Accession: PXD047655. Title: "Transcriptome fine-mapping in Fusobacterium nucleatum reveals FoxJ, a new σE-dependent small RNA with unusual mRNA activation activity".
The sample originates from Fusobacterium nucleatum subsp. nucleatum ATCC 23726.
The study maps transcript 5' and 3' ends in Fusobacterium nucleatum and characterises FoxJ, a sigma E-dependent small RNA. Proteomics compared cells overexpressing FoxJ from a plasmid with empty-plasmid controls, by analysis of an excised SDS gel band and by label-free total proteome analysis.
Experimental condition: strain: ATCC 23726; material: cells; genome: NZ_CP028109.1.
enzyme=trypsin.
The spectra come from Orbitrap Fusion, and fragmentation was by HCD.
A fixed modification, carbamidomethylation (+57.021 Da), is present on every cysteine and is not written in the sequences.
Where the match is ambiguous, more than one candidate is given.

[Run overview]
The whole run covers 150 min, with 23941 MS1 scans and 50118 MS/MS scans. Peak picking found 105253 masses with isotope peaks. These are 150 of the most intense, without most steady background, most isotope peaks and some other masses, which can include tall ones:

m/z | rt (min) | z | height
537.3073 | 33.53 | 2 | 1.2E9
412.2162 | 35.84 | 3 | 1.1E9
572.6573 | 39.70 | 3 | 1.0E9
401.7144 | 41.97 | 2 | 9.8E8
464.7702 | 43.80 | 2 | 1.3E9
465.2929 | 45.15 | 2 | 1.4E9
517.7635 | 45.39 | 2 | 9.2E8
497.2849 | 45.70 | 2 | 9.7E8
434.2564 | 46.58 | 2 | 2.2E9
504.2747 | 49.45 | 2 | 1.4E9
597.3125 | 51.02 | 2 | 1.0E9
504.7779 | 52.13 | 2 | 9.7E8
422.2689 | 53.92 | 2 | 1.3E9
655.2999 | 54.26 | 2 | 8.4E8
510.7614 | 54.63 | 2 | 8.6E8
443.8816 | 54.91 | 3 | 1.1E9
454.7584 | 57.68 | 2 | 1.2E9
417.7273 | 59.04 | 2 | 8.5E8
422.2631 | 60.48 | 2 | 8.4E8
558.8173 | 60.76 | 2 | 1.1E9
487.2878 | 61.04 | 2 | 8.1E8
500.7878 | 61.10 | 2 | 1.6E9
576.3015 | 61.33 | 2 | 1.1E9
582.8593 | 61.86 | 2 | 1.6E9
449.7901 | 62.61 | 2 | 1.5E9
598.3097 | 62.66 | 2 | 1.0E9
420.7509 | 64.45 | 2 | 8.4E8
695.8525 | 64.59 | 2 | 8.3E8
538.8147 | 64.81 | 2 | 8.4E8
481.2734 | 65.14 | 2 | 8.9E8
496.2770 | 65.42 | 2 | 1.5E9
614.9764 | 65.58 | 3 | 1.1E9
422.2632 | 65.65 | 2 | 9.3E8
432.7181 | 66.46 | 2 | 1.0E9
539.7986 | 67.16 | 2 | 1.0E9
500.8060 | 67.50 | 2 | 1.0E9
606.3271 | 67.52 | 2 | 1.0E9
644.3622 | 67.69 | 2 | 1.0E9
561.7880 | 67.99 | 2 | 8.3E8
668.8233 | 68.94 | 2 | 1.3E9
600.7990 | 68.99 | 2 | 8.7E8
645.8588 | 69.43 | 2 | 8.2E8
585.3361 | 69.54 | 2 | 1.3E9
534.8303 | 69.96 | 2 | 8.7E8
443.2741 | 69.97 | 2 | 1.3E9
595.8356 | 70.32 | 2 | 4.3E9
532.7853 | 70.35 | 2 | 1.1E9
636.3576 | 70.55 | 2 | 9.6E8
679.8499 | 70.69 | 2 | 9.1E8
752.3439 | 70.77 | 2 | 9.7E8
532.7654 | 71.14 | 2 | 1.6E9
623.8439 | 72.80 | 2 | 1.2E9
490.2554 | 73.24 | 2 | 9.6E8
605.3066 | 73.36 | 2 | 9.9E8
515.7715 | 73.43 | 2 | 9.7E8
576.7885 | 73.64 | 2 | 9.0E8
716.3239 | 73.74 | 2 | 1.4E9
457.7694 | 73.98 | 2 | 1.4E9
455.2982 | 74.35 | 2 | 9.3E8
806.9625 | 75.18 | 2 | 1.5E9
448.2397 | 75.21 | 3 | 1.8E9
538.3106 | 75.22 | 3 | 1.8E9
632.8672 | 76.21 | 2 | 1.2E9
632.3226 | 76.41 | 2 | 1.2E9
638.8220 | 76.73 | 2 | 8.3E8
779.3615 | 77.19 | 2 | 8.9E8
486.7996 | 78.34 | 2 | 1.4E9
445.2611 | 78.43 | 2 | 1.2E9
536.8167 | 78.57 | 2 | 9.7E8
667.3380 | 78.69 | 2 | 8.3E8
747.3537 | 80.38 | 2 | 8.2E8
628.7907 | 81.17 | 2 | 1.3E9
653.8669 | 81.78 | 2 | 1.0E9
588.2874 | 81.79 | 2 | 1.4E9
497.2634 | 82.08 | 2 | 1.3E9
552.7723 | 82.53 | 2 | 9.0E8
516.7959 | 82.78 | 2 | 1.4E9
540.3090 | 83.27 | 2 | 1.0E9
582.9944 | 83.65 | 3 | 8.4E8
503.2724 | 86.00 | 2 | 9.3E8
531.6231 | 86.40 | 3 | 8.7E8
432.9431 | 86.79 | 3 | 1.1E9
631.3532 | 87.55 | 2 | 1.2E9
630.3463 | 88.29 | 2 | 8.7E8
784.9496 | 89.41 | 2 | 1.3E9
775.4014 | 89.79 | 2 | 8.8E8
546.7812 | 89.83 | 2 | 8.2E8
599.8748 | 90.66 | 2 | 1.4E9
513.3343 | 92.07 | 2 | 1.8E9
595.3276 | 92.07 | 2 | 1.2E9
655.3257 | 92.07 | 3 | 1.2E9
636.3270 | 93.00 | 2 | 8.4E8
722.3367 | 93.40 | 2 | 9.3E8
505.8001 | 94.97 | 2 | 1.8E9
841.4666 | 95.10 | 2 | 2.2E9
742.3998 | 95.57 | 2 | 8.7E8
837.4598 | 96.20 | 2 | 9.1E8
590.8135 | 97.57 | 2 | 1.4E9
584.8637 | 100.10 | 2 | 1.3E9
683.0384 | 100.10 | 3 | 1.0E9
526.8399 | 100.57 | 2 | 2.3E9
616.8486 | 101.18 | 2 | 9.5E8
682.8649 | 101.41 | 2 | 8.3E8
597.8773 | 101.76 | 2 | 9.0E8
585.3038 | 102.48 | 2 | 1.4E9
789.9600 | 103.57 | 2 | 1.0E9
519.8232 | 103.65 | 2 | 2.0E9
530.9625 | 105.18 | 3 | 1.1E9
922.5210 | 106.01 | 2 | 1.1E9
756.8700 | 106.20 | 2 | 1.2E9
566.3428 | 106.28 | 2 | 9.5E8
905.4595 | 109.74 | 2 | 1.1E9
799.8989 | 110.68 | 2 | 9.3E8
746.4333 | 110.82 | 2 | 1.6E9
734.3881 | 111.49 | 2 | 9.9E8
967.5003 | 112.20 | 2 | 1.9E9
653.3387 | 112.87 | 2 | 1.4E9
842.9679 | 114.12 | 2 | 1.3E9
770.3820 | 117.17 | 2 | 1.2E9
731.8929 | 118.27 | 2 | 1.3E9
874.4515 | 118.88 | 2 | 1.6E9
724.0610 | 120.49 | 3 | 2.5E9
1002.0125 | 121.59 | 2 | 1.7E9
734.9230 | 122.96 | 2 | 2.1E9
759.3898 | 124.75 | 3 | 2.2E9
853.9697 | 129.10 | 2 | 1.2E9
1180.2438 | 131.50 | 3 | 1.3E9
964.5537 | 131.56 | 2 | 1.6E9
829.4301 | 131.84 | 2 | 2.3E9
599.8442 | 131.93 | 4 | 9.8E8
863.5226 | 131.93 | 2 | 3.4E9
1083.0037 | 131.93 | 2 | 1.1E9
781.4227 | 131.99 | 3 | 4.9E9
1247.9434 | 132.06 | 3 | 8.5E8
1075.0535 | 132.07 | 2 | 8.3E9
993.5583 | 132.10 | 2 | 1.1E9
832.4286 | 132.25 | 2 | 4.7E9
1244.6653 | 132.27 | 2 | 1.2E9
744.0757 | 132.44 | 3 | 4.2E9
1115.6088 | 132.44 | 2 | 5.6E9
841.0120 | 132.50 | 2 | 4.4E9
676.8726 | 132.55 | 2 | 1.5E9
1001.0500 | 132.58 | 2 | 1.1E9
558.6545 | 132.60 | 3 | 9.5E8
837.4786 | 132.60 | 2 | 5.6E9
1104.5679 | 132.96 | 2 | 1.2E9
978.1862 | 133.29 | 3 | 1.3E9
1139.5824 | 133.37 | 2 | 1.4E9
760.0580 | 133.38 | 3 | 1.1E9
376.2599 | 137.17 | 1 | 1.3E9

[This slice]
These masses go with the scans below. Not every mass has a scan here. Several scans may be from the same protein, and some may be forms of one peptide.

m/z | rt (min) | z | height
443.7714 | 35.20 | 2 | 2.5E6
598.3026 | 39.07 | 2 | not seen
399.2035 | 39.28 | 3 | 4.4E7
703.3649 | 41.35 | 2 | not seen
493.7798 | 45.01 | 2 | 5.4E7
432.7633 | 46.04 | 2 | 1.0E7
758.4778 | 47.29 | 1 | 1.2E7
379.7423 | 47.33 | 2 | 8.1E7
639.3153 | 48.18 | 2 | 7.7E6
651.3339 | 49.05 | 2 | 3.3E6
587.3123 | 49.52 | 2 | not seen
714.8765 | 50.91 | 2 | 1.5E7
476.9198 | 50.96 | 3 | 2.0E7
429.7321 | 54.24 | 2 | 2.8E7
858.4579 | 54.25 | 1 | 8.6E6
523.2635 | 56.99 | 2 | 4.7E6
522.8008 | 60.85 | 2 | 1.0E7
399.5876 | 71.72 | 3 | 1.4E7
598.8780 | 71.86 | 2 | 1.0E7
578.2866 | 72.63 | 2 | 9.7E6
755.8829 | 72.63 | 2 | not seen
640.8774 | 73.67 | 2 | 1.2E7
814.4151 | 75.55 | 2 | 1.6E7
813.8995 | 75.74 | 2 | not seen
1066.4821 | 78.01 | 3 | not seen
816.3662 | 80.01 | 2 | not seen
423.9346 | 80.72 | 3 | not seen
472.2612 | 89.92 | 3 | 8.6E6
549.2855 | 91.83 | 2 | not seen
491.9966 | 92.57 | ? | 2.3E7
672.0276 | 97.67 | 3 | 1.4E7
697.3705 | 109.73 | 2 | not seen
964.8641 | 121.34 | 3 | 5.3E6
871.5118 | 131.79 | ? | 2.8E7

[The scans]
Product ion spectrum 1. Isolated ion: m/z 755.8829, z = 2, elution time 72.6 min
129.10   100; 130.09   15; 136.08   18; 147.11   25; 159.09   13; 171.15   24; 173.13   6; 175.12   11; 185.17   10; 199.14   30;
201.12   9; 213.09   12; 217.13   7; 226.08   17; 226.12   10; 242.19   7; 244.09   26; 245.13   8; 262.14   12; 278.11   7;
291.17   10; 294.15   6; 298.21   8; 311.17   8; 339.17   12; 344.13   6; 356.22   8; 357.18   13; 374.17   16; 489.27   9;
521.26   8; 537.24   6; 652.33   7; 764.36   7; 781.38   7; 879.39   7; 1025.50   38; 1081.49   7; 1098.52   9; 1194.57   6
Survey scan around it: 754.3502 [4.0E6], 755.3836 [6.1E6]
Candidate: QDLKPFEYNLDK isolated at M+1
Reliability: 0.99
Source protein: Nickel ABC transporter, periplasmic nickel-binding protein (nikA, D5RAX1)
Ion assignments: [(129.10, "y(1)-H2O+"), (130.09, "y(1)-NH3+"), (136.08, "Y immonium"), (147.11, "y(1)+"), (226.08, "b(2)-H2O+"), (244.09, "b(2)+"), (262.14, "y(2)+"), (339.17, "b(3)-H2O+"), (357.18, "b(3)+"), (374.17, "int(PFE)"), (489.27, "y(4)+"), (537.24, "int(PFEY)"), (652.33, "y(5)+"), (764.36, "int(PFEYNL)"), (781.38, "y(6)+"), (1025.50, "y(8)+")]

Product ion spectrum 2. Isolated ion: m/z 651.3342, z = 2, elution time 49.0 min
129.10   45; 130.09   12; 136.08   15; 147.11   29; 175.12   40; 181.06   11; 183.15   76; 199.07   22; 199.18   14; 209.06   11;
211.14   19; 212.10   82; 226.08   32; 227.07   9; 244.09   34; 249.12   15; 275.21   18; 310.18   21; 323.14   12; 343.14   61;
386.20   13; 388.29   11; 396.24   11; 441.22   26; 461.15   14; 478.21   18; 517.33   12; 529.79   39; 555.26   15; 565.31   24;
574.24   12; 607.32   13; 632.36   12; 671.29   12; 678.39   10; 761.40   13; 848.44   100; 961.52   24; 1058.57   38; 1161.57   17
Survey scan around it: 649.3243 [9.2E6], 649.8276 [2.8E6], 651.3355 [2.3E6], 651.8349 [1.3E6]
Candidate: ENPISEDELKK
Reliability: 0.99
Source protein: Ribosome-recycling factor (frr, Q8R5Z9)
Ion assignments: [(129.10, "y(1)-H2O+"), (130.09, "y(1)-NH3+"), (147.11, "y(1)+"), (226.08, "b(2)-H2O+"), (227.07, "b(2)-NH3+"), (244.09, "b(2)+"), (275.21, "y(2)+"), (323.14, "b(3)-H2O+"), (388.29, "y(3)+"), (461.15, "int(SEDE)"), (517.33, "y(4)+"), (529.79, "y(9)++"), (632.36, "y(5)+"), (671.29, "int(PISEDE)"), (761.40, "y(6)+"), (848.44, "y(7)+"), (961.52, "y(8)+"), (1058.57, "y(9)+")]

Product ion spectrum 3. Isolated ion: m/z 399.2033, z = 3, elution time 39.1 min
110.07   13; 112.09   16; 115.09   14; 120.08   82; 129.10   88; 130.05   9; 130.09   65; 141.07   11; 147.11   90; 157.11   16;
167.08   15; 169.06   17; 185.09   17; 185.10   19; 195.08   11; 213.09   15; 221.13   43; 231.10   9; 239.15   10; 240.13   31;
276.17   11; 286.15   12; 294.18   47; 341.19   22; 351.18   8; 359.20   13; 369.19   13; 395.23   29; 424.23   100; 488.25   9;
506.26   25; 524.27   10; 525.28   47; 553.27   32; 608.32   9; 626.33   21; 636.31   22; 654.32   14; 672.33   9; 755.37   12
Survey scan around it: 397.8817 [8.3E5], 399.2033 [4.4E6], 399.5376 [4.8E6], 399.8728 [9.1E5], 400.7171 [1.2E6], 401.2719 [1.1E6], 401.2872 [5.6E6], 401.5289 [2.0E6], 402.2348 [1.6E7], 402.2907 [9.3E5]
Candidate: EGVRETETFK
Reliability: 0.90
Source protein: Alkaline shock response membrane anchor protein AmaP (HMPREF0397_1888, D5RFA3)
Ion assignments: [(112.09, "R-NH3 immonium"), (120.08, "F immonium"), (129.10, "y(1)-H2O+"), (130.09, "y(1)-NH3+"), (147.11, "y(1)+"), (169.06, "b(2)-H2O+"), (213.09, "int(ET-H2O)"), (231.10, "int(ET)"), (276.17, "y(2)-H2O+"), (286.15, "int(RE)"), (294.18, "y(2)+"), (395.23, "y(3)+"), (424.23, "b(4)-H2O+"), (506.26, "y(4)-H2O+"), (524.27, "y(4)+"), (553.27, "b(5)-H2O+"), (654.32, "b(6)-H2O+"), (672.33, "b(6)+")]

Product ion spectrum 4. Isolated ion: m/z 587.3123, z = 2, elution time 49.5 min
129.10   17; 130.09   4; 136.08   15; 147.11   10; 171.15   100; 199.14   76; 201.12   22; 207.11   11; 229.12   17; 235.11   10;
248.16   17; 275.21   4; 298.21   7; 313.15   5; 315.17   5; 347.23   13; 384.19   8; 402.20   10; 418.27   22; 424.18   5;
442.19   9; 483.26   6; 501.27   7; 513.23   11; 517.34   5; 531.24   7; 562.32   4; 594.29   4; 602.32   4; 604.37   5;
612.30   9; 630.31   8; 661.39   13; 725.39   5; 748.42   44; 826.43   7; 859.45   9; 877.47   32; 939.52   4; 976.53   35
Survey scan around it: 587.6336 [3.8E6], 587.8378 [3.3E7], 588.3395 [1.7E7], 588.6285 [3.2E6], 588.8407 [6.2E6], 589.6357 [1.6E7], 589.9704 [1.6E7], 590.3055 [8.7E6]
Candidate: YALTYATDKK
Reliability: 0.90
Source protein: Nickel ABC transporter, periplasmic nickel-binding protein (nikA, D5RAX1)
Ion assignments: [(129.10, "y(1)-H2O+"), (130.09, "y(1)-NH3+"), (136.08, "Y immonium"), (147.11, "y(1)+"), (207.11, "a(2)+"), (235.11, "b(2)+"), (275.21, "y(2)+"), (562.32, "y(5)+"), (594.29, "b(5)-H2O+"), (612.30, "b(5)+"), (725.39, "y(6)+"), (826.43, "y(7)+"), (939.52, "y(8)+")]
Another precursor seems to contribute: VVVESGSVAVTK/2 at m/z 587.84, with b(2)+ 199.14, y(2)+ 248.16, b(3)+ 298.21, y(3)+ 347.23, y(4)+ 418.27, y(5)+ 517.34, y(6)+ 604.37, y(7)+ 661.39, y(8)+ 748.42, y(9)+ 877.47, y(10)+ 976.53

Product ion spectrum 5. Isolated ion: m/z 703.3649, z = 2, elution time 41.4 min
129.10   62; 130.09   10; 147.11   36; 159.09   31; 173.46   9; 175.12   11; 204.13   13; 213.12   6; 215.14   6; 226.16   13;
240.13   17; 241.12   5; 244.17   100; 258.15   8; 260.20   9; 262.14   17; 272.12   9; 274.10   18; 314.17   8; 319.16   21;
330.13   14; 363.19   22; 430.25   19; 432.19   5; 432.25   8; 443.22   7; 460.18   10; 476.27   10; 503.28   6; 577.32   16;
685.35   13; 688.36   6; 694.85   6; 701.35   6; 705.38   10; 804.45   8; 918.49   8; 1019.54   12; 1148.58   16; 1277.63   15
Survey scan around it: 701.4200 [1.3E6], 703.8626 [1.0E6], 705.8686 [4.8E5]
Candidate: KEETNVQTLTDK
Reliability: 0.99
Source protein: Ribosome-recycling factor (frr, Q8R5Z9)
Ion assignments: [(129.10, "y(1)-H2O+"), (130.09, "y(1)-NH3+"), (147.11, "y(1)+"), (240.13, "b(2)-H2O+"), (241.12, "b(2)-NH3+"), (258.15, "b(2)+"), (262.14, "y(2)+"), (363.19, "y(3)+"), (476.27, "y(4)+"), (577.32, "y(5)+"), (688.36, "y(6)-NH3+"), (694.85, "p-NH3++"), (701.35, "b(6)+"), (705.38, "y(6)+"), (804.45, "y(7)+"), (918.49, "y(8)+"), (1019.54, "y(9)+"), (1148.58, "y(10)+"), (1277.63, "y(11)+")]

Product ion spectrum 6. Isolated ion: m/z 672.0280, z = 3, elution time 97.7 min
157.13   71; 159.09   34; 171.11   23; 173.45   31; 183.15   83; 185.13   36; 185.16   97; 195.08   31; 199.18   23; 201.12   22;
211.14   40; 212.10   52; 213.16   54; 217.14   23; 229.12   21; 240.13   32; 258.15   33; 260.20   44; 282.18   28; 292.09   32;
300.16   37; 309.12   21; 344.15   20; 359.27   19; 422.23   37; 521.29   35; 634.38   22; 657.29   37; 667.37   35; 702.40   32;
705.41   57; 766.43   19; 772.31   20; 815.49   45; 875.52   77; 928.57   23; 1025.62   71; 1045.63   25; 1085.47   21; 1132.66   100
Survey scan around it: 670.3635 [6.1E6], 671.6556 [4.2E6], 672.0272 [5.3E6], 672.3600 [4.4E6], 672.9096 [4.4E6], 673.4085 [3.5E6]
Candidate: NPNYWGEKPILDEVVIK
Reliability: 0.90
Source protein: Nickel ABC transporter, periplasmic nickel-binding protein (nikA, D5RAX1)
Ion assignments: [(159.09, "W immonium"), (195.08, "b(2)-NH3+"), (212.10, "b(2)+"), (260.20, "y(2)+"), (309.12, "b(3)-NH3+"), (344.15, "int(DEV)"), (359.27, "y(3)+"), (657.29, "b(5)-H2O+"), (667.37, "int(PILDEV)"), (702.40, "y(6)+"), (815.49, "y(7)+"), (928.57, "y(8)+"), (1025.62, "y(9)+")]
Another precursor seems to contribute: VLSGLGIAIVSTSK/2 at m/z 672.91, with b(2)+ 213.16, y(4)+ 422.23, y(5)+ 521.29, y(6)+ 634.38, y(7)+ 705.41, y(9)+ 875.52, y(11)+ 1045.63, y(12)+ 1132.66

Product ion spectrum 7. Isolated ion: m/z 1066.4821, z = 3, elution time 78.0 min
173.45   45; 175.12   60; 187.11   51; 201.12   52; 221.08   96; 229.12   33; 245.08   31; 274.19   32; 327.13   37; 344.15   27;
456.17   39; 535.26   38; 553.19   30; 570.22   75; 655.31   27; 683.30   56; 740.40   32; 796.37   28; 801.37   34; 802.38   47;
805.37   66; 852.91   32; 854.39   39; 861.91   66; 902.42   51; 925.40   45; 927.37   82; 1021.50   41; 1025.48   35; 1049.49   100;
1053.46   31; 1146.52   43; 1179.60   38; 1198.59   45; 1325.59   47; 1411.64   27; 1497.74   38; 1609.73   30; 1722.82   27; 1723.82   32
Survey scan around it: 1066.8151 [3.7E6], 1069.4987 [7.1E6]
Candidate: EGVRETETFKETSDIPNDENIEDVEVSD isolated at M+1
Reliability: 0.70
Alternatives: EGVRETETFKETSDIPN[Deamidated]DENIEDVEVSD (confidence 0.15)
Source protein: Alkaline shock response membrane anchor protein AmaP (HMPREF0397_1888, D5RFA3)
Ion assignments under the best match: [(221.08, "y(2)+"), (327.13, "int(PND)"), (344.15, "int(EDV)"), (456.17, "int(PNDE)"), (570.22, "int(PNDEN)"), (655.31, "b(6)-NH3+"), (683.30, "int(PNDENI)"), (796.37, "b(14)-H2O++"), (801.37, "b(7)+"), (802.38, "b(7)+ isotope"), (805.37, "b(14)++"), (852.91, "b(15)-H2O++"), (861.91, "b(15)++"), (902.42, "b(8)+"), (1021.50, "a(9)+"), (1049.49, "b(9)+"), (1146.52, "b(20)++"), (1609.73, "b(14)+"), (1722.82, "b(15)+"), (1723.82, "b(15)+ isotope")]

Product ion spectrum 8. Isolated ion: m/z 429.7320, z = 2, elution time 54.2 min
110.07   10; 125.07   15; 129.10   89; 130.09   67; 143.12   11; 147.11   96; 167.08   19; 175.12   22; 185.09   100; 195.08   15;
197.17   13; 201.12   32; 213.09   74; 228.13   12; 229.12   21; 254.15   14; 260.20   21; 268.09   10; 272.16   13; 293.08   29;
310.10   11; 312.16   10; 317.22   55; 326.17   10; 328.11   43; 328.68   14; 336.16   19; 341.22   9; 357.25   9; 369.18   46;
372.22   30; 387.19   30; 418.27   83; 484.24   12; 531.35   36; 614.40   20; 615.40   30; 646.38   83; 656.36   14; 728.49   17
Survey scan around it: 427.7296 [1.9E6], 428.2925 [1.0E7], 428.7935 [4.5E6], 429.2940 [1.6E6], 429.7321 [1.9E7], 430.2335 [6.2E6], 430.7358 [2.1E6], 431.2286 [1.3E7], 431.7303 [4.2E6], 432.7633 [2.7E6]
Candidate: DPDITGIK
Reliability: 0.99
Source protein: Alkaline shock response membrane anchor protein AmaP (HMPREF0397_1888, D5RFA3)
Ion assignments: [(129.10, "y(1)-H2O+"), (130.09, "y(1)-NH3+"), (147.11, "y(1)+"), (185.09, "a(2)+"), (195.08, "b(2)-H2O+"), (201.12, "y(4)-NH3++"), (213.09, "b(2)+"), (229.12, "int(DI)"), (254.15, "int(ITG-H2O)"), (260.20, "y(2)+"), (272.16, "int(ITG)"), (310.10, "b(3)-H2O+"), (317.22, "y(3)+"), (326.17, "int(PDI)"), (328.11, "b(3)+"), (372.22, "y(7)++"), (387.19, "int(DITG)"), (418.27, "y(4)+"), (484.24, "int(PDITG)"), (531.35, "y(5)+"), (646.38, "y(6)+")]

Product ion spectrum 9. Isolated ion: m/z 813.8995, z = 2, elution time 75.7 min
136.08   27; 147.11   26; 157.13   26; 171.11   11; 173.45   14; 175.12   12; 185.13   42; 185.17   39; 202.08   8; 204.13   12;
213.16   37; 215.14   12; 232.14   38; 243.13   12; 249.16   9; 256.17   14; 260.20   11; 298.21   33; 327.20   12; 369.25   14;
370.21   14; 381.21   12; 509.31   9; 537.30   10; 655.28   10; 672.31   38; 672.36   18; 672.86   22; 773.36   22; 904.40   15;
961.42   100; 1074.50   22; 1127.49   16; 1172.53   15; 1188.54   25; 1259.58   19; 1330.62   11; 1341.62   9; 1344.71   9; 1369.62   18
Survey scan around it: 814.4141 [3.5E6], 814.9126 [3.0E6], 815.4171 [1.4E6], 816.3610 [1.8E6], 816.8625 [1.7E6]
Candidate: no confident match

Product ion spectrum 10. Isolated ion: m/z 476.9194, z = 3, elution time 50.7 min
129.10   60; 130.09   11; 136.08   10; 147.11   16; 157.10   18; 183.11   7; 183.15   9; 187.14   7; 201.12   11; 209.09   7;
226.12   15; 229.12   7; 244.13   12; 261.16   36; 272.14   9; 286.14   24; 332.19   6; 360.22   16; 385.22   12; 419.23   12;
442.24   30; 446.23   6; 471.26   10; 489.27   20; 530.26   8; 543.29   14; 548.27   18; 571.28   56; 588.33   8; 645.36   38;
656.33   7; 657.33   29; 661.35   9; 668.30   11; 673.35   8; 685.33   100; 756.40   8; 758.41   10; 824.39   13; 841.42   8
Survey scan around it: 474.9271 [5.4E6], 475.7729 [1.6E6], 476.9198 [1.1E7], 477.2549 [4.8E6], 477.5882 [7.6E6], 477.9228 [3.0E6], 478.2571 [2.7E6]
Candidate: RDLGENVGVEVNK
Reliability: 0.99
Source protein: Alkaline shock response membrane anchor protein AmaP (HMPREF0397_1888, D5RFA3)
Ion assignments: [(129.10, "y(1)-H2O+"), (130.09, "y(1)-NH3+"), (147.11, "y(1)+"), (157.10, "int(VG)"), (201.12, "int(DL-CO)"), (229.12, "int(DL)"), (244.13, "y(2)-NH3+"), (261.16, "y(2)+"), (272.14, "b(2)+"), (286.14, "int(DLG)"), (360.22, "y(3)+"), (385.22, "b(3)+"), (442.24, "b(4)+"), (471.26, "y(4)-H2O+"), (489.27, "y(4)+"), (543.29, "a(5)+"), (571.28, "b(5)+"), (588.33, "y(5)+"), (645.36, "y(6)+"), (657.33, "a(6)+"), (668.30, "b(6)-NH3+"), (685.33, "b(6)+"), (824.39, "b(8)-NH3+"), (841.42, "b(8)+")]

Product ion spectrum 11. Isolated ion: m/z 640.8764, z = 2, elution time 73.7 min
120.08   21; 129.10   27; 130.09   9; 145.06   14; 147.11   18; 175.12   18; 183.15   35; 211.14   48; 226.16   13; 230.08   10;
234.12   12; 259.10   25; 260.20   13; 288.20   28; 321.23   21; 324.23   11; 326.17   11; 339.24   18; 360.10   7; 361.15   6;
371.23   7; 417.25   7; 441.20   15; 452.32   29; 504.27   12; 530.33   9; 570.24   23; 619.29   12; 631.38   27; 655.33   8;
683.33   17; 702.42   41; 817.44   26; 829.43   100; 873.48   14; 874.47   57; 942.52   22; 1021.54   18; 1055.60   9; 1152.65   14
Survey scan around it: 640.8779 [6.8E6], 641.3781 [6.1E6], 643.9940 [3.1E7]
Candidate: KPIIPIDDELK
Reliability: 0.99
Source protein: Ribosomal RNA small subunit methyltransferase H (mraW, D5RFI9)
Ion assignments: [(129.10, "y(1)-H2O+"), (130.09, "y(1)-NH3+"), (147.11, "y(1)+"), (226.16, "b(2)+"), (260.20, "y(2)+"), (321.23, "b(3)-H2O+"), (324.23, "int(PII)"), (326.17, "int(PID)"), (339.24, "b(3)+"), (360.10, "int(DDE)"), (371.23, "y(3)-H2O+"), (441.20, "int(PIDD)"), (452.32, "b(4)+"), (504.27, "y(4)+"), (570.24, "int(PIDDE)"), (619.29, "y(5)+"), (683.33, "int(PIDDEL)"), (829.43, "y(7)+"), (942.52, "y(8)+"), (1055.60, "y(9)+"), (1152.65, "y(10)+")]

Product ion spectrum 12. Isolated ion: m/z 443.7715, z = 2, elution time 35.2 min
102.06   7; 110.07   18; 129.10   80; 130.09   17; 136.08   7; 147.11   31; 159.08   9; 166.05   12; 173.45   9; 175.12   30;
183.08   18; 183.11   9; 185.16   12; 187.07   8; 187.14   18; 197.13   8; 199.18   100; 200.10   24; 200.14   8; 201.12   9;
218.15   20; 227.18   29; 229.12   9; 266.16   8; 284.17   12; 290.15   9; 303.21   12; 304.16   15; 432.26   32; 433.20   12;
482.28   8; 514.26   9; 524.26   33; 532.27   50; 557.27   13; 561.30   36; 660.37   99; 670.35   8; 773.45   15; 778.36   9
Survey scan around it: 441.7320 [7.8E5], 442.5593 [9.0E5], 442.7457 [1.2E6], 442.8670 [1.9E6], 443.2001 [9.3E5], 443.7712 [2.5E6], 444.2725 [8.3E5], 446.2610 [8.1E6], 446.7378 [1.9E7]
Candidate: LIVEERK
Reliability: 0.98
Source protein: Ribosomal RNA small subunit methyltransferase H (mraW, D5RFI9)
Ion assignments: [(102.06, "E immonium"), (129.10, "y(1)-H2O+"), (130.09, "y(1)-NH3+"), (147.11, "y(1)+"), (199.18, "a(2)+"), (201.12, "int(VE-CO)"), (227.18, "b(2)+"), (229.12, "int(VE)"), (303.21, "y(2)+"), (432.26, "y(3)+"), (514.26, "int(VEER)"), (561.30, "y(4)+"), (660.37, "y(5)+"), (773.45, "y(6)+")]

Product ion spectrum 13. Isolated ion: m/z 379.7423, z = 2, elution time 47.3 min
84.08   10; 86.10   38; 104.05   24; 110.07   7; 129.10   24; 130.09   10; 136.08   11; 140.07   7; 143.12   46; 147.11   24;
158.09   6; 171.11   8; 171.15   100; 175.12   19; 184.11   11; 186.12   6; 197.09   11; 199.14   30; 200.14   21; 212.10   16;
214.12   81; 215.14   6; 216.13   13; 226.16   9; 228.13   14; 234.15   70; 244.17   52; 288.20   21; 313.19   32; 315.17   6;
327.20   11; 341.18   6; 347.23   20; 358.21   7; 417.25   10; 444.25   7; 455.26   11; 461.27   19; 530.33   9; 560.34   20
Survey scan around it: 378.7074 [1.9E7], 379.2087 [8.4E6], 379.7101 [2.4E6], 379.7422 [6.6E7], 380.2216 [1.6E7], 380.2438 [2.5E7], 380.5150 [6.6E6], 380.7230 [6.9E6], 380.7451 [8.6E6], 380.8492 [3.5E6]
Candidate: VVVNISK
Reliability: 0.99
Source protein: Alkaline shock response membrane anchor protein AmaP (HMPREF0397_1888, D5RFA3)
Ion assignments: [(84.08, "K-NH3 immonium"), (86.10, "L/I immonium"), (129.10, "y(1)-H2O+"), (130.09, "y(1)-NH3+"), (147.11, "y(1)+"), (171.15, "a(2)+"), (186.12, "int(VN-CO)"), (199.14, "b(2)+"), (200.14, "int(NI-CO)"), (214.12, "int(VN)"), (216.13, "y(2)-H2O+"), (228.13, "int(NI)"), (234.15, "y(2)+"), (313.19, "int(VVN)"), (315.17, "int(NIS)"), (327.20, "int(VNI)"), (347.23, "y(3)+"), (444.25, "y(4)-NH3+"), (461.27, "y(4)+"), (560.34, "y(5)+")]

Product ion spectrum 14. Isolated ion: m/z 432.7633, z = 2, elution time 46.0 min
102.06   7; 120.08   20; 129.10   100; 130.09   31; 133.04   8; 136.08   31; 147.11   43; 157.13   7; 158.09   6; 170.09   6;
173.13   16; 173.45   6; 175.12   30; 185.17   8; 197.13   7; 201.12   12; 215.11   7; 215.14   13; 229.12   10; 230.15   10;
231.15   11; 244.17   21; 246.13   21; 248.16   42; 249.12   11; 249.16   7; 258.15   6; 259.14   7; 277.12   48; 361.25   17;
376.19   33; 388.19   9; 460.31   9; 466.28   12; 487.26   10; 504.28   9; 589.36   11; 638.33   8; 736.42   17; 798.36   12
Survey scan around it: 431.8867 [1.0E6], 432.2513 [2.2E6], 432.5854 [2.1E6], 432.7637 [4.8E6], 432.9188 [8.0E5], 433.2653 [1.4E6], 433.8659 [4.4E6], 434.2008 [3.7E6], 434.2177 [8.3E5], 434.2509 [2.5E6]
Candidate: KFEVITK
Reliability: 0.95
Source protein: Ribosomal RNA small subunit methyltransferase H (mraW, D5RFI9)
Ion assignments: [(102.06, "E immonium"), (120.08, "F immonium"), (129.10, "y(1)-H2O+"), (130.09, "y(1)-NH3+"), (147.11, "y(1)+"), (230.15, "y(2)-H2O+"), (248.16, "y(2)+"), (259.14, "b(2)-NH3+"), (361.25, "y(3)+"), (376.19, "int(FEV)"), (388.19, "b(3)-NH3+"), (460.31, "y(4)+"), (487.26, "b(4)-NH3+"), (504.28, "b(4)+"), (589.36, "y(5)+"), (736.42, "y(6)+")]

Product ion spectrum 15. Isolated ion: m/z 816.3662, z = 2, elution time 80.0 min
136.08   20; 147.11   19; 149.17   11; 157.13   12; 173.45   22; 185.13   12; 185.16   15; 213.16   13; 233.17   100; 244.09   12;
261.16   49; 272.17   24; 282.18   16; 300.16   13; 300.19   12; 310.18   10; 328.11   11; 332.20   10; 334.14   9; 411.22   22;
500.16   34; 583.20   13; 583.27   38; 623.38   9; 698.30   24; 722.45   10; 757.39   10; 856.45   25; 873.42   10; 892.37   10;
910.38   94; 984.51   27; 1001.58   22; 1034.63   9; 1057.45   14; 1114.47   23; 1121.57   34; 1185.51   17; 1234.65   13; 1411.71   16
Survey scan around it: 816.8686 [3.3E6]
Candidate: FLADAGFPDDGDTYK
Reliability: 0.99
Source protein: Nickel ABC transporter, periplasmic nickel-binding protein (nikA, D5RAX1)
Ion assignments: [(136.08, "Y immonium"), (147.11, "y(1)+"), (157.13, "int(LA-CO)"), (185.13, "int(LA)"), (233.17, "a(2)+"), (244.09, "int(DAG)"), (261.16, "b(2)+"), (300.16, "int(LAD)"), (310.18, "y(2)+"), (328.11, "int(PDD)"), (332.20, "b(3)+"), (411.22, "y(3)+"), (500.16, "int(PDDGD)"), (583.27, "y(5)+"), (698.30, "y(6)+"), (892.37, "y(8)-H2O+"), (910.38, "y(8)+"), (1057.45, "y(9)+"), (1114.47, "y(10)+"), (1185.51, "y(11)+")]
Another precursor seems to contribute: VISVLHQVIENEPR/2 at m/z 816.96, with b(2)+ 213.16, y(2)+ 272.17, b(3)+ 300.19, y(6)+ 757.39, y(7)+ 856.45, y(8)+ 984.51, y(9)+ 1121.57, y(10)+ 1234.65

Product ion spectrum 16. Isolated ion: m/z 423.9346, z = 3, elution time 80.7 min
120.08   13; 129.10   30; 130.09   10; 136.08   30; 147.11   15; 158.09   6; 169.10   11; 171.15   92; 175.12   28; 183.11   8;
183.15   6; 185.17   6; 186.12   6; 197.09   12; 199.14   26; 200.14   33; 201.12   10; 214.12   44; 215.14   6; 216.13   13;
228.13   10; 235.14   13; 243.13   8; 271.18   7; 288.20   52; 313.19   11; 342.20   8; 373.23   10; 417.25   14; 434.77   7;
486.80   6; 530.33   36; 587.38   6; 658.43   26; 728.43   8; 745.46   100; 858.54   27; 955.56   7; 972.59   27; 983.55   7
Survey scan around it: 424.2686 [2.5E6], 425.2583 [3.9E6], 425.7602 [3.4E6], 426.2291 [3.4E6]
Compared with scan 13, the neutral mass is about 511.31 Da heavier. Shared peaks include scan 13's b(2)+. Moved by the same mass: scan 13's y(1)+ to 658.43 (y(5)+ here), y(2)+ to 745.46 (y(6)+ here), y(3)+ to 858.54 (y(7)+ here), y(4)+ to 972.59 (y(8)+ here).
Candidate: VVVNISKLEIR
Reliability: 0.99
Source protein: Alkaline shock response membrane anchor protein AmaP (HMPREF0397_1888, D5RFA3)
Ion assignments: [(158.09, "y(1)-NH3+"), (171.15, "a(2)+"), (175.12, "y(1)+"), (183.11, "int(IS-H2O)"), (186.12, "int(VN-CO)"), (199.14, "b(2)+"), (200.14, "int(NI-CO)"), (201.12, "int(IS)"), (214.12, "int(VN)"), (215.14, "int(LE-CO)"), (216.13, "int(SK)"), (228.13, "int(NI)"), (243.13, "int(LE)"), (271.18, "y(2)-NH3+"), (288.20, "y(2)+"), (313.19, "int(VVN)"), (373.23, "y(6)++"), (417.25, "y(3)+"), (486.80, "y(8)++"), (530.33, "y(4)+"), (658.43, "y(5)+"), (728.43, "y(6)-NH3+"), (745.46, "y(6)+"), (858.54, "y(7)+"), (955.56, "y(8)-NH3+"), (972.59, "y(8)+")]

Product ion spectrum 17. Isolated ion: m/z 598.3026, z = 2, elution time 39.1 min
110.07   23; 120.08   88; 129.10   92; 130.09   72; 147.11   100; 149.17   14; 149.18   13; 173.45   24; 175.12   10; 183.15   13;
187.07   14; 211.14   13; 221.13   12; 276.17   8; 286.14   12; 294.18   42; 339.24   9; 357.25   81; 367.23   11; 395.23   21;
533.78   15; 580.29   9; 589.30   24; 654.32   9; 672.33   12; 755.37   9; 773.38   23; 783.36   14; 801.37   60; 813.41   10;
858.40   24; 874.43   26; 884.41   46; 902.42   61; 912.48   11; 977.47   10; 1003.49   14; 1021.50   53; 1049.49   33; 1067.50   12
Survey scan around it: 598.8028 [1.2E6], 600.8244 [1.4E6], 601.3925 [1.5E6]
The same neutral mass as scan 3, in a different charge state and at about the same time. Shared peaks include that scan's b(6)+, y(1)+, y(2)+ and y(3)+.
Candidate: EGVRETETFK
Reliability: 0.99
Source protein: Alkaline shock response membrane anchor protein AmaP (HMPREF0397_1888, D5RFA3)
Ion assignments: [(120.08, "F immonium"), (129.10, "y(1)-H2O+"), (130.09, "y(1)-NH3+"), (147.11, "y(1)+"), (187.07, "b(2)+"), (276.17, "y(2)-H2O+"), (286.14, "b(3)+"), (294.18, "y(2)+"), (395.23, "y(3)+"), (533.78, "y(9)++"), (589.30, "p-H2O++"), (654.32, "b(6)-H2O+"), (672.33, "b(6)+"), (773.38, "a(7)+"), (783.36, "b(7)-H2O+"), (801.37, "b(7)+"), (874.43, "a(8)+"), (884.41, "b(8)-H2O+"), (902.42, "b(8)+"), (1021.50, "a(9)+"), (1049.49, "b(9)+")]

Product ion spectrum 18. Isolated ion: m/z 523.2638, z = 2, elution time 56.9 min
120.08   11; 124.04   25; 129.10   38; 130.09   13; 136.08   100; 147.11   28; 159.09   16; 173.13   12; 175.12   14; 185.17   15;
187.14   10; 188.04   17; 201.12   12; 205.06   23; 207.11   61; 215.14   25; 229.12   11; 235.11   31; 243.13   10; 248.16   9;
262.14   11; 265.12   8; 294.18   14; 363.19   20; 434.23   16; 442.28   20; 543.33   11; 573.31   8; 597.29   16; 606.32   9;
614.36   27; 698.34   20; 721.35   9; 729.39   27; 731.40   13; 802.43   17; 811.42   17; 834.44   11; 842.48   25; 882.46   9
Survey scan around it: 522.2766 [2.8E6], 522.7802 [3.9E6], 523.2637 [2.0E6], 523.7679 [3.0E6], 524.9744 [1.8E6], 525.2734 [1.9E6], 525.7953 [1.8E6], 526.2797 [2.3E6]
Compared with scan 4, this peptide measures about 128.10 Da lighter. Recurring here: scan 4's b(2)+ and y(1)+. Moved by the same mass: scan 4's y(5)+ to 434.23 (y(4)+ here), y(6)+ to 597.29 (y(5)+ here), y(7)+ to 698.34 (y(6)+ here), y(8)+ to 811.42 (y(7)+ here).
Candidate: YALTYATDK
Reliability: 0.99
Source protein: Nickel ABC transporter, periplasmic nickel-binding protein (nikA, D5RAX1)
Ion assignments: [(129.10, "y(1)-H2O+"), (130.09, "y(1)-NH3+"), (136.08, "Y immonium"), (147.11, "y(1)+"), (187.14, "int(LT-CO)"), (207.11, "a(2)+"), (215.14, "int(LT)"), (235.11, "b(2)+"), (262.14, "y(2)+"), (265.12, "int(TY)"), (363.19, "y(3)+"), (434.23, "y(4)+"), (597.29, "y(5)+"), (698.34, "y(6)+"), (811.42, "y(7)+"), (882.46, "y(8)+")]
Another precursor seems to contribute: GM[Oxidation]LDATPLGR/2 at m/z 523.77, with y(1)+ 175.12, b(2)+ 205.06, y(4)+ 442.28, y(5)+ 543.33, y(6)+ 614.36, y(7)+ 729.39, y(8)+ 842.48

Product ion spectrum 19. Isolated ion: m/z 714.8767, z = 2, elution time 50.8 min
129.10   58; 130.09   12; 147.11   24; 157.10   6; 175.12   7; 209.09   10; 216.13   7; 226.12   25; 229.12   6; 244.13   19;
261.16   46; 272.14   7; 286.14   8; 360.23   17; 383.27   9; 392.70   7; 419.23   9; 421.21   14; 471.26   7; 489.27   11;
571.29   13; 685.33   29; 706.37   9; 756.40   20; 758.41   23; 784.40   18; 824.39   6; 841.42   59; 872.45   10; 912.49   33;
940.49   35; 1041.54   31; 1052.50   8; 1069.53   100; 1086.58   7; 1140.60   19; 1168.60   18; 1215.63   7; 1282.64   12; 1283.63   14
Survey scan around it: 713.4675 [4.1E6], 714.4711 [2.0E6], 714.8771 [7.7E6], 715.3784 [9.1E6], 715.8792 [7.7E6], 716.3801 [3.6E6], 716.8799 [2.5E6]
Same neutral mass as scan 10, in a different charge state and at about the same time. Recurring here: scan 10's b(2)+, b(5)+, b(6)+, b(8)+, y(1)+, y(2)+, y(3)+ and y(4)+.
Candidate: RDLGENVGVEVNK
Reliability: 0.99
Source protein: Alkaline shock response membrane anchor protein AmaP (HMPREF0397_1888, D5RFA3)
Ion assignments: [(129.10, "y(1)-H2O+"), (130.09, "y(1)-NH3+"), (147.11, "y(1)+"), (157.10, "int(VG)"), (229.12, "int(DL)"), (244.13, "y(2)-NH3+"), (261.16, "y(2)+"), (272.14, "b(2)+"), (286.14, "int(DLG)"), (360.23, "y(3)+"), (392.70, "b(7)++"), (421.21, "b(8)++"), (471.26, "y(4)-H2O+"), (489.27, "y(4)+"), (571.29, "b(5)+"), (685.33, "b(6)+"), (706.37, "p-NH3++"), (756.40, "a(7)+"), (784.40, "b(7)+"), (824.39, "b(8)-NH3+"), (841.42, "b(8)+"), (912.49, "a(9)+"), (940.49, "b(9)+"), (1041.54, "a(10)+"), (1052.50, "b(10)-NH3+"), (1069.53, "b(10)+"), (1140.60, "a(11)+"), (1168.60, "b(11)+"), (1282.64, "b(12)+")]

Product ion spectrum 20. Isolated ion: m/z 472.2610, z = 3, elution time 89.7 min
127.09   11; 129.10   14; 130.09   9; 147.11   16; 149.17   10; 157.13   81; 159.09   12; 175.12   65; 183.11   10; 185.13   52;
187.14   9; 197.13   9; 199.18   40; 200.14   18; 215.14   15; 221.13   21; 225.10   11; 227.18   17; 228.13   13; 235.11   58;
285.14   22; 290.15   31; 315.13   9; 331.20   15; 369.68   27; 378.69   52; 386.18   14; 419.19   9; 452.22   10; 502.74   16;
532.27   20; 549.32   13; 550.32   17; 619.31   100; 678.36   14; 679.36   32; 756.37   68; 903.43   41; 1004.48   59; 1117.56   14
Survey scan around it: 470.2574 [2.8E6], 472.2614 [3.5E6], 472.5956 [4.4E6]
Candidate: LAIITFHSLEDR
Reliability: 0.99
Source protein: Ribosomal RNA small subunit methyltransferase H (mraW, D5RFI9)
Ion assignments: [(157.13, "a(2)+"), (175.12, "y(1)+"), (185.13, "b(2)+"), (187.14, "int(IT-CO)"), (197.13, "int(IT-H2O)"), (199.18, "int(II-CO)"), (215.14, "int(IT)"), (225.10, "int(HS)"), (227.18, "int(II)"), (285.14, "int(FH)"), (290.15, "y(2)+"), (369.68, "y(6)-H2O++"), (378.69, "y(6)++"), (386.18, "int(TFH)"), (419.19, "y(3)+"), (452.22, "y(7)++"), (502.74, "y(8)++"), (532.27, "y(4)+"), (619.31, "y(5)+"), (756.37, "y(6)+"), (903.43, "y(7)+"), (1004.48, "y(8)+"), (1117.56, "y(9)+")]

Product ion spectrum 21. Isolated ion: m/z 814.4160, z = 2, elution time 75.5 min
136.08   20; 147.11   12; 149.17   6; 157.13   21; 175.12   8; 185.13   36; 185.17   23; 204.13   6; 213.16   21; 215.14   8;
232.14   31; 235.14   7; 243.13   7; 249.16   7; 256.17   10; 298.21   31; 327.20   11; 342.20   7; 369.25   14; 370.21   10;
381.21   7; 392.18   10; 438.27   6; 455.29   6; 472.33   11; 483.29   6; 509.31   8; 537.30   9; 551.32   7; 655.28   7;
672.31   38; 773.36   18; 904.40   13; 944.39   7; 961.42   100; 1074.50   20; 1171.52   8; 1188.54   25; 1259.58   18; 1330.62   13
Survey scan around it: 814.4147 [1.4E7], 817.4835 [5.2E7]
Candidate: AILAANIGMTPNNDGR
Reliability: 0.70
Alternatives: ALLAANLGMTPNNDGR (confidence 0.25)
Source protein: Ribosome-recycling factor (frr, Q8R5Z9)
Ion assignments under the best match: [(157.13, "a(2)+"), (175.12, "y(1)+"), (185.13, "b(2)+"), (232.14, "y(2)+"), (256.17, "int(LAA)"), (298.21, "b(3)+"), (369.25, "b(4)+"), (370.21, "int(LAAN)"), (537.30, "b(6)-NH3+"), (655.28, "y(6)-NH3+"), (672.31, "y(6)+"), (773.36, "y(7)+"), (904.40, "y(8)+"), (944.39, "y(9)-NH3+"), (961.42, "y(9)+"), (1074.50, "y(10)+"), (1171.52, "y(11)-NH3+"), (1188.54, "y(11)+"), (1259.58, "y(12)+"), (1330.62, "y(13)+")]

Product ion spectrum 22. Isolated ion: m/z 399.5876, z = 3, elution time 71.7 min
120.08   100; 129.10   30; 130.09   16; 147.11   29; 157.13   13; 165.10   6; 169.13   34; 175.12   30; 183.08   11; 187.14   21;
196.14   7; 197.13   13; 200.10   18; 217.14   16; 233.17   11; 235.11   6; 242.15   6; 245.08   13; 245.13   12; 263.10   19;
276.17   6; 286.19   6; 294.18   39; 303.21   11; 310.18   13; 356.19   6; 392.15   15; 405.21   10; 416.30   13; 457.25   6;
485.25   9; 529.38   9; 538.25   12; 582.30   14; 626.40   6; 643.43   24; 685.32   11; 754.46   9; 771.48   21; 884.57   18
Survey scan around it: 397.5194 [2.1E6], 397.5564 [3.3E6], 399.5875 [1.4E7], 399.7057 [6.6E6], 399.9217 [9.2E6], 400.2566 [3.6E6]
Candidate: IAQLQNLIKR
Reliability: 0.99
Source protein: Alkaline shock response membrane anchor protein AmaP (HMPREF0397_1888, D5RFA3)
Ion assignments: [(157.13, "a(2)+"), (175.12, "y(1)+"), (286.19, "y(2)-NH3+"), (303.21, "y(2)+"), (356.19, "int(LQN)"), (416.30, "y(3)+"), (529.38, "y(4)+"), (626.40, "y(5)-NH3+"), (643.43, "y(5)+"), (754.46, "y(6)-NH3+"), (771.48, "y(6)+"), (884.57, "y(7)+")]

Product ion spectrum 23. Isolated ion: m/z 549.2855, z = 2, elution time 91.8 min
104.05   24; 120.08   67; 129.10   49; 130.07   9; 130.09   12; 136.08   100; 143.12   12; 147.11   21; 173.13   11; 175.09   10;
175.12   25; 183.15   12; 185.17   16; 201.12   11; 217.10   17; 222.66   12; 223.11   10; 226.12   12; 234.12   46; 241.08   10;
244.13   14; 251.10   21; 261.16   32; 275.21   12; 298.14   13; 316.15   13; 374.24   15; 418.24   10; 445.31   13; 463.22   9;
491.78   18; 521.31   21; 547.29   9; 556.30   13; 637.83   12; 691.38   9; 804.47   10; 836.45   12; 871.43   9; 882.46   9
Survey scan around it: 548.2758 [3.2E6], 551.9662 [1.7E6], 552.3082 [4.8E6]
Candidate: NFDSIFLNK
Reliability: 0.99
Source protein: Nickel ABC transporter, periplasmic nickel-binding protein (nikA, D5RAX1)
Ion assignments: [(120.08, "F immonium"), (129.10, "y(1)-H2O+"), (130.09, "y(1)-NH3+"), (147.11, "y(1)+"), (234.12, "a(2)+"), (244.13, "y(2)-NH3+"), (261.16, "y(2)+"), (298.14, "int(DSI-H2O)"), (316.15, "int(DSI)"), (374.24, "y(3)+"), (463.22, "int(FDSI)"), (521.31, "y(4)+"), (836.45, "y(7)+")]

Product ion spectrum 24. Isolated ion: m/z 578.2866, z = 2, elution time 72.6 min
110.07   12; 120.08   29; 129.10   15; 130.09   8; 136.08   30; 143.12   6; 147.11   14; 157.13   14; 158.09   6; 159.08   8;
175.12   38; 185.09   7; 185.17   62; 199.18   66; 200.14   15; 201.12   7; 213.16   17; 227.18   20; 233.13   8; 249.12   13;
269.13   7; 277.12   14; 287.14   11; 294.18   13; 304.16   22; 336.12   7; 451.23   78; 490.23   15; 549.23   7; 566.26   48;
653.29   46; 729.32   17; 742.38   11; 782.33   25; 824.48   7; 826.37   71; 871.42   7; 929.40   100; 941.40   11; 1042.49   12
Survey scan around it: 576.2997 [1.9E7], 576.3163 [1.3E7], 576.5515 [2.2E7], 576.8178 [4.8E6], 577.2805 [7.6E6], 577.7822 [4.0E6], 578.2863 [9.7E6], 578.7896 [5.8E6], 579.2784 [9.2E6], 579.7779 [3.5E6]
Candidate: IIFEYGEER
Reliability: 0.99
Source protein: Ribosomal RNA small subunit methyltransferase H (mraW, D5RFI9)
Ion assignments: [(120.08, "F immonium"), (136.08, "Y immonium"), (158.09, "y(1)-NH3+"), (175.12, "y(1)+"), (199.18, "a(2)+"), (227.18, "b(2)+"), (249.12, "int(FE-CO)"), (277.12, "int(FE)"), (287.14, "y(2)-NH3+"), (304.16, "y(2)+"), (490.23, "y(4)+"), (653.29, "y(5)+"), (782.33, "y(6)+"), (929.40, "y(7)+"), (1042.49, "y(8)+")]

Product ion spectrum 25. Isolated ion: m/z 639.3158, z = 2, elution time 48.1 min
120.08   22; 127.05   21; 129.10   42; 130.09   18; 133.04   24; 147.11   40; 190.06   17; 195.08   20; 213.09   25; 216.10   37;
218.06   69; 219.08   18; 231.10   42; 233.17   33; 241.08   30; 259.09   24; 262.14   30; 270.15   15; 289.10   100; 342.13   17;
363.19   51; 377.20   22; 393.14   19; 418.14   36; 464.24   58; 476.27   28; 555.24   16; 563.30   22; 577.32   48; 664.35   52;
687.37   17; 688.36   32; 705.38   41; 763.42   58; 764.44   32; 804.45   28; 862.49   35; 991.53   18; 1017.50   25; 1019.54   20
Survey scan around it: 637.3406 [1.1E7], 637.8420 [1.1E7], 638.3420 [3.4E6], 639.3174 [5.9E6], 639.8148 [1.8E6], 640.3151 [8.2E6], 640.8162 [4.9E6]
Compared with scan 5, the neutral mass is about 128.10 Da lighter. Recurring here: scan 5's y(1)+, y(2)+, y(3)+, y(4)+, y(5)+, y(6)+, y(7)+ and y(9)+.
Candidate: EETNVQTLTDK
Reliability: 0.99
Source protein: Ribosome-recycling factor (frr, Q8R5Z9)
Ion assignments: [(129.10, "y(1)-H2O+"), (130.09, "y(1)-NH3+"), (147.11, "y(1)+"), (231.10, "a(2)+"), (241.08, "b(2)-H2O+"), (259.09, "b(2)+"), (262.14, "y(2)+"), (342.13, "b(3)-H2O+"), (363.19, "y(3)+"), (476.27, "y(4)+"), (555.24, "b(5)-H2O+"), (577.32, "y(5)+"), (687.37, "y(6)-H2O+"), (688.36, "y(6)-NH3+"), (705.38, "y(6)+"), (804.45, "y(7)+"), (1019.54, "y(9)+")]
Another precursor seems to contribute: CGAEVVTVSTEK/2 at m/z 640.31, with b(2)+ 218.06, b(3)+ 289.10, y(3)+ 377.20, b(4)+ 418.14, y(4)+ 464.24, y(5)+ 563.30, y(6)+ 664.35, y(7)+ 763.42, y(8)+ 862.49, y(9)+ 991.53

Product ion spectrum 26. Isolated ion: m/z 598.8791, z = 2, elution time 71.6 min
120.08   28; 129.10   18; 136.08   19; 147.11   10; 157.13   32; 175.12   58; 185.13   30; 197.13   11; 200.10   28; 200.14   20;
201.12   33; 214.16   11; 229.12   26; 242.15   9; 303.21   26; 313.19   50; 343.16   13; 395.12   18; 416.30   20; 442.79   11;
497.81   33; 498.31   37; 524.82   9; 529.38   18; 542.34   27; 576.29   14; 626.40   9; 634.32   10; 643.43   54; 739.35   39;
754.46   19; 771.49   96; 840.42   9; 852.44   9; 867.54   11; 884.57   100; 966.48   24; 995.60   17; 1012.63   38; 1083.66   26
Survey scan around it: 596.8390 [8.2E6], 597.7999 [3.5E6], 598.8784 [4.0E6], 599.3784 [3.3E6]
Same neutral mass as scan 22, in a different charge state and at about the same time. Shared peaks include that scan's y(1)+, y(2)+, y(3)+, y(4)+, y(5)+, y(6)+ and y(7)+.
Candidate: IAQLQNLIKR
Reliability: 0.99
Source protein: Alkaline shock response membrane anchor protein AmaP (HMPREF0397_1888, D5RFA3)
Ion assignments: [(157.13, "a(2)+"), (175.12, "y(1)+"), (185.13, "b(2)+"), (200.10, "int(AQ)"), (214.16, "int(QL-CO)"), (242.15, "int(QL)"), (303.21, "y(2)+"), (313.19, "b(3)+"), (416.30, "y(3)+"), (442.79, "y(7)++"), (498.31, "y(8)-NH3++"), (529.38, "y(4)+"), (542.34, "y(9)++"), (626.40, "y(5)-NH3+"), (643.43, "y(5)+"), (754.46, "y(6)-NH3+"), (771.49, "y(6)+"), (867.54, "y(7)-NH3+"), (884.57, "y(7)+"), (995.60, "y(8)-NH3+"), (1012.63, "y(8)+"), (1083.66, "y(9)+")]

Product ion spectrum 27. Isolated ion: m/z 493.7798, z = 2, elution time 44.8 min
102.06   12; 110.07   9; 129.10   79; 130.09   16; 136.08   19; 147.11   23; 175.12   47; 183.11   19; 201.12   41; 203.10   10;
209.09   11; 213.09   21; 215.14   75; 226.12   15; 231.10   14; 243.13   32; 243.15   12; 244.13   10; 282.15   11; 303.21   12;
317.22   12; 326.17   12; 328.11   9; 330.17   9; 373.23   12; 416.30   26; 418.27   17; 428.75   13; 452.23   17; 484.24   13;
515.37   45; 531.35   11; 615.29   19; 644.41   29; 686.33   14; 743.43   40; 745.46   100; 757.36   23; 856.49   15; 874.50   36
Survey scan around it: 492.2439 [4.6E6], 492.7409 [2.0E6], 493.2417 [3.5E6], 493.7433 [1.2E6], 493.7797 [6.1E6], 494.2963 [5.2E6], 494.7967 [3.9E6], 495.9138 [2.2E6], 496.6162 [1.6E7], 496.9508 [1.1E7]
Relative to scan 8, this peptide measures about 128.10 Da heavier. Recurring here: that scan's y(1)+, y(3)+, y(4)+ and y(5)+.
Candidate: KDPDITGIK
Reliability: 0.99
Source protein: Alkaline shock response membrane anchor protein AmaP (HMPREF0397_1888, D5RFA3)
Ion assignments: [(129.10, "y(1)-H2O+"), (130.09, "y(1)-NH3+"), (147.11, "y(1)+"), (201.12, "y(4)-NH3++"), (226.12, "b(2)-H2O+"), (244.13, "b(2)+"), (317.22, "y(3)+"), (418.27, "y(4)+"), (531.35, "y(5)+"), (743.43, "y(7)+")]
Another precursor seems to contribute: LETEVLKR/2 at m/z 494.30, with y(1)+ 175.12, b(2)+ 243.13, y(2)+ 303.21, y(3)+ 416.30, y(4)+ 515.37, y(5)+ 644.41, y(6)+ 745.46, y(7)+ 874.50

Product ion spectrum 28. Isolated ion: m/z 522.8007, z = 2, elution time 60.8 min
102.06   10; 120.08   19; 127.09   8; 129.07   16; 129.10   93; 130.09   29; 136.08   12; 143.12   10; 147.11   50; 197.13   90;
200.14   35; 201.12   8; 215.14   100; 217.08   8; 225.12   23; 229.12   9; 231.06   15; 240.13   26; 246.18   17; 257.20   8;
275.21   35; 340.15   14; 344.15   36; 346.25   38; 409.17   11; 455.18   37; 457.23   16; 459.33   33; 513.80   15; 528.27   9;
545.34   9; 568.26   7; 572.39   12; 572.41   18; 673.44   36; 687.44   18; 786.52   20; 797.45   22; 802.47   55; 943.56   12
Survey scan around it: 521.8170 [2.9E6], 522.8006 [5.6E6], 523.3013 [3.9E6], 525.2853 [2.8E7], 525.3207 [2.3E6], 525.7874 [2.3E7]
Candidate: EIDDLLAKK
Reliability: 0.99
Source protein: Ribosome-recycling factor (frr, Q8R5Z9)
Ion assignments: [(102.06, "a(1)+"), (129.10, "y(1)-H2O+"), (130.09, "y(1)-NH3+"), (147.11, "y(1)+"), (200.14, "int(AK)"), (201.12, "int(ID-CO)"), (215.14, "a(2)+"), (225.12, "b(2)-H2O+"), (229.12, "int(ID)"), (231.06, "int(DD)"), (257.20, "y(2)-H2O+"), (275.21, "y(2)+"), (340.15, "b(3)-H2O+"), (344.15, "int(IDD)"), (346.25, "y(3)+"), (455.18, "b(4)-H2O+"), (457.23, "int(IDDL)"), (459.33, "y(4)+"), (513.80, "p-H2O++"), (568.26, "b(5)-H2O+"), (572.41, "y(5)+"), (687.44, "y(6)+"), (802.47, "y(7)+")]

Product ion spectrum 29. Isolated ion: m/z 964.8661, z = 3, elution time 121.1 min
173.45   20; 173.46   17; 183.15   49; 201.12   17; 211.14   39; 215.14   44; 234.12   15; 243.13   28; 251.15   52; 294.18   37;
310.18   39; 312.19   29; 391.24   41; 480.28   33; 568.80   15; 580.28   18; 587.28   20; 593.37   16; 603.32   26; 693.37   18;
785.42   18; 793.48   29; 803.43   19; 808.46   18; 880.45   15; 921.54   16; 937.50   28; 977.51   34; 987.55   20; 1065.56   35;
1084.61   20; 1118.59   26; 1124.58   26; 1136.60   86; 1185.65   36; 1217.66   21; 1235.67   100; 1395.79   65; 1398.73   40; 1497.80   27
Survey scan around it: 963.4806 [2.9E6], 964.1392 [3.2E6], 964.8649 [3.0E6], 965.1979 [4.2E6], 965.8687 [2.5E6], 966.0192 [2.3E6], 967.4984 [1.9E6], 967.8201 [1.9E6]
Candidate: EILTTLHEQAVYVPLTYQSLIAVYK
Reliability: 0.99
Source protein: Nickel ABC transporter, periplasmic nickel-binding protein (nikA, D5RAX1)
Ion assignments: [(183.15, "int(PL-CO)"), (201.12, "int(SL)"), (211.14, "int(PL)"), (215.14, "a(2)+"), (243.13, "b(2)+"), (310.18, "y(2)+"), (312.19, "int(PLT)"), (480.28, "y(4)+"), (568.80, "b(10)++"), (593.37, "y(5)+"), (603.32, "int(PLTYQ)"), (793.48, "y(7)+"), (808.46, "b(7)+"), (921.54, "y(8)+"), (937.50, "b(8)+"), (1065.56, "b(9)+"), (1084.61, "y(9)+"), (1118.59, "b(10)-H2O+"), (1136.60, "b(10)+"), (1185.65, "y(10)+"), (1217.66, "b(11)-H2O+"), (1235.67, "b(11)+"), (1395.79, "y(12)+"), (1398.73, "b(12)+"), (1497.80, "b(13)+")]
Another precursor seems to contribute: LHNSQIIFPNIFDPFK/2 at m/z 965.52, with b(2)+ 251.15, y(2)+ 294.18, y(3)+ 391.24, b(5)+ 580.28, b(6)+ 693.37, y(7)+ 880.45, y(8)+ 977.51, y(9)+ 1124.58

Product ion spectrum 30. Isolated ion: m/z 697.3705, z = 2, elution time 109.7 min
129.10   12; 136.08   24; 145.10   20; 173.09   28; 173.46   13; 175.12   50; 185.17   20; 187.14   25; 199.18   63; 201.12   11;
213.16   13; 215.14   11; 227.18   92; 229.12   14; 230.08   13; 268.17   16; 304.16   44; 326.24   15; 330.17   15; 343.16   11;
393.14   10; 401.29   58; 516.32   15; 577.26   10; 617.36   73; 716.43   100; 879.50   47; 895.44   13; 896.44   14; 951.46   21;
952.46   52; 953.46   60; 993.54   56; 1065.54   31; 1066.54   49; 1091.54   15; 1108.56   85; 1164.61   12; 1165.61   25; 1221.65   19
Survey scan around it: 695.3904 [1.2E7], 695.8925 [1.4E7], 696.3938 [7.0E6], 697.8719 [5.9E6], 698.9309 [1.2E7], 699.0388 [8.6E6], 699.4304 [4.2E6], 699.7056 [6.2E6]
Candidate: ATIN[Deamidated]NYVTDLLR
Reliability: 0.98
Source protein: Alkaline shock response membrane anchor protein AmaP (HMPREF0397_1888, D5RFA3)
Ion assignments: [(136.08, "Y immonium"), (145.10, "a(2)+"), (173.09, "b(2)+"), (175.12, "y(1)+"), (187.14, "int(TI-CO)"), (199.18, "int(LL-CO)"), (201.12, "int(VT)"), (215.14, "int(TI)"), (227.18, "int(LL)"), (229.12, "int(IN[Deamidated])"), (230.08, "int(N[Deamidated]N)"), (268.17, "b(3)-H2O+"), (330.17, "int(TIN[Deamidated])"), (343.16, "int(IN[Deamidated]N)"), (393.14, "int(N[Deamidated]NY)"), (401.29, "y(3)+"), (516.32, "y(4)+"), (617.36, "y(5)+"), (716.43, "y(6)+"), (879.50, "y(7)+"), (993.54, "y(8)+"), (1091.54, "y(9)-NH3+"), (1108.56, "y(9)+"), (1221.65, "y(10)+")]

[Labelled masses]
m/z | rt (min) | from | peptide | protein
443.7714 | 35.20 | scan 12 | LIVEERK | mraW
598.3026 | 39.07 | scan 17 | EGVRETETFK | Alkaline shock response membrane anchor protein AmaP (D5RFA3)
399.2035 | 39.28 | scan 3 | EGVRETETFK | Alkaline shock response membrane anchor protein AmaP (D5RFA3)
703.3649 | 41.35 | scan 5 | KEETNVQTLTDK | frr
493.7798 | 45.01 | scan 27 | KDPDITGIK | Alkaline shock response membrane anchor protein AmaP (D5RFA3)
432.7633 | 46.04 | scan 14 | KFEVITK | mraW
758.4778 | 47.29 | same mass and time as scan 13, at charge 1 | VVVNISK | Alkaline shock response membrane anchor protein AmaP (D5RFA3)
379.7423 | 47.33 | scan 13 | VVVNISK | Alkaline shock response membrane anchor protein AmaP (D5RFA3)
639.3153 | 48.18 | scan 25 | EETNVQTLTDK | frr
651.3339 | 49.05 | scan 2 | ENPISEDELKK | frr
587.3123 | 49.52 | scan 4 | YALTYATDKK | nikA
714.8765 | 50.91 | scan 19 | RDLGENVGVEVNK | Alkaline shock response membrane anchor protein AmaP (D5RFA3)
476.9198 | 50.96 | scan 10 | RDLGENVGVEVNK | Alkaline shock response membrane anchor protein AmaP (D5RFA3)
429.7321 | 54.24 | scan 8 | DPDITGIK | Alkaline shock response membrane anchor protein AmaP (D5RFA3)
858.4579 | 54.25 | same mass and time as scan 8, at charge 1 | DPDITGIK | Alkaline shock response membrane anchor protein AmaP (D5RFA3)
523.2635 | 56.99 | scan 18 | YALTYATDK | nikA
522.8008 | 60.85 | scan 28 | EIDDLLAKK | frr
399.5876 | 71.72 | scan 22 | IAQLQNLIKR | Alkaline shock response membrane anchor protein AmaP (D5RFA3)
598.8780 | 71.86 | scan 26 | IAQLQNLIKR | Alkaline shock response membrane anchor protein AmaP (D5RFA3)
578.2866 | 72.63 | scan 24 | IIFEYGEER | mraW
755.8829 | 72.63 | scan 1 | QDLKPFEYNLDK isolated at M+1 | nikA
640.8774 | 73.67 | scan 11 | KPIIPIDDELK | mraW
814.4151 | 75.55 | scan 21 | AILAANIGMTPNNDGR (I or L uncertain) | frr
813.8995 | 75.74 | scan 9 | unknown | -
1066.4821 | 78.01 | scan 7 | EGVRETETFKETSDIPNDENIEDVEVSD isolated at M+1 (uncertain) | Alkaline shock response membrane anchor protein AmaP (D5RFA3)
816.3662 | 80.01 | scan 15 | FLADAGFPDDGDTYK | nikA
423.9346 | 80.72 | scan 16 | VVVNISKLEIR | Alkaline shock response membrane anchor protein AmaP (D5RFA3)
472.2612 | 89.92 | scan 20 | LAIITFHSLEDR | mraW
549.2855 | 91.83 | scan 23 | NFDSIFLNK | nikA
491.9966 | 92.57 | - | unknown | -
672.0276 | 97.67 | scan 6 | NPNYWGEKPILDEVVIK | nikA
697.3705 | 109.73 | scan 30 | ATIN[Deamidated]NYVTDLLR | Alkaline shock response membrane anchor protein AmaP (D5RFA3)
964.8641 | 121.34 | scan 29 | EILTTLHEQAVYVPLTYQSLIAVYK | nikA
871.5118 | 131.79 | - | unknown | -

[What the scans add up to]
- Scans 1, 4, 6, 15, 18, 23 and 29: 7 peptides of Nickel ABC transporter, periplasmic nickel-binding protein (nikA, D5RAX1). These scans cover residues 120-128, 174-188, 215-231, 300-309, 336-347 and 487-511 of its 534 residues.
- Scans 2, 5, 21, 25 and 28: 5 peptides of Ribosome-recycling factor (frr, Q8R5Z9). These scans cover residues 84-99, 150-171 and 175-183 of its 190 residues.
- Scans 3, 7, 8, 10, 13, 16, 17, 19, 22, 26, 27 and 30: 9 peptides of Alkaline shock response membrane anchor protein AmaP (HMPREF0397_1888, D5RFA3). These scans cover residues 98-118 and 146-206 of its 206 residues.
- Scans 11, 12, 14, 20 and 24: 5 peptides of Ribosomal RNA small subunit methyltransferase H (mraW, D5RFI9). These scans cover residues 155-163, 171-177, 239-250 and 279-296 of its 314 residues.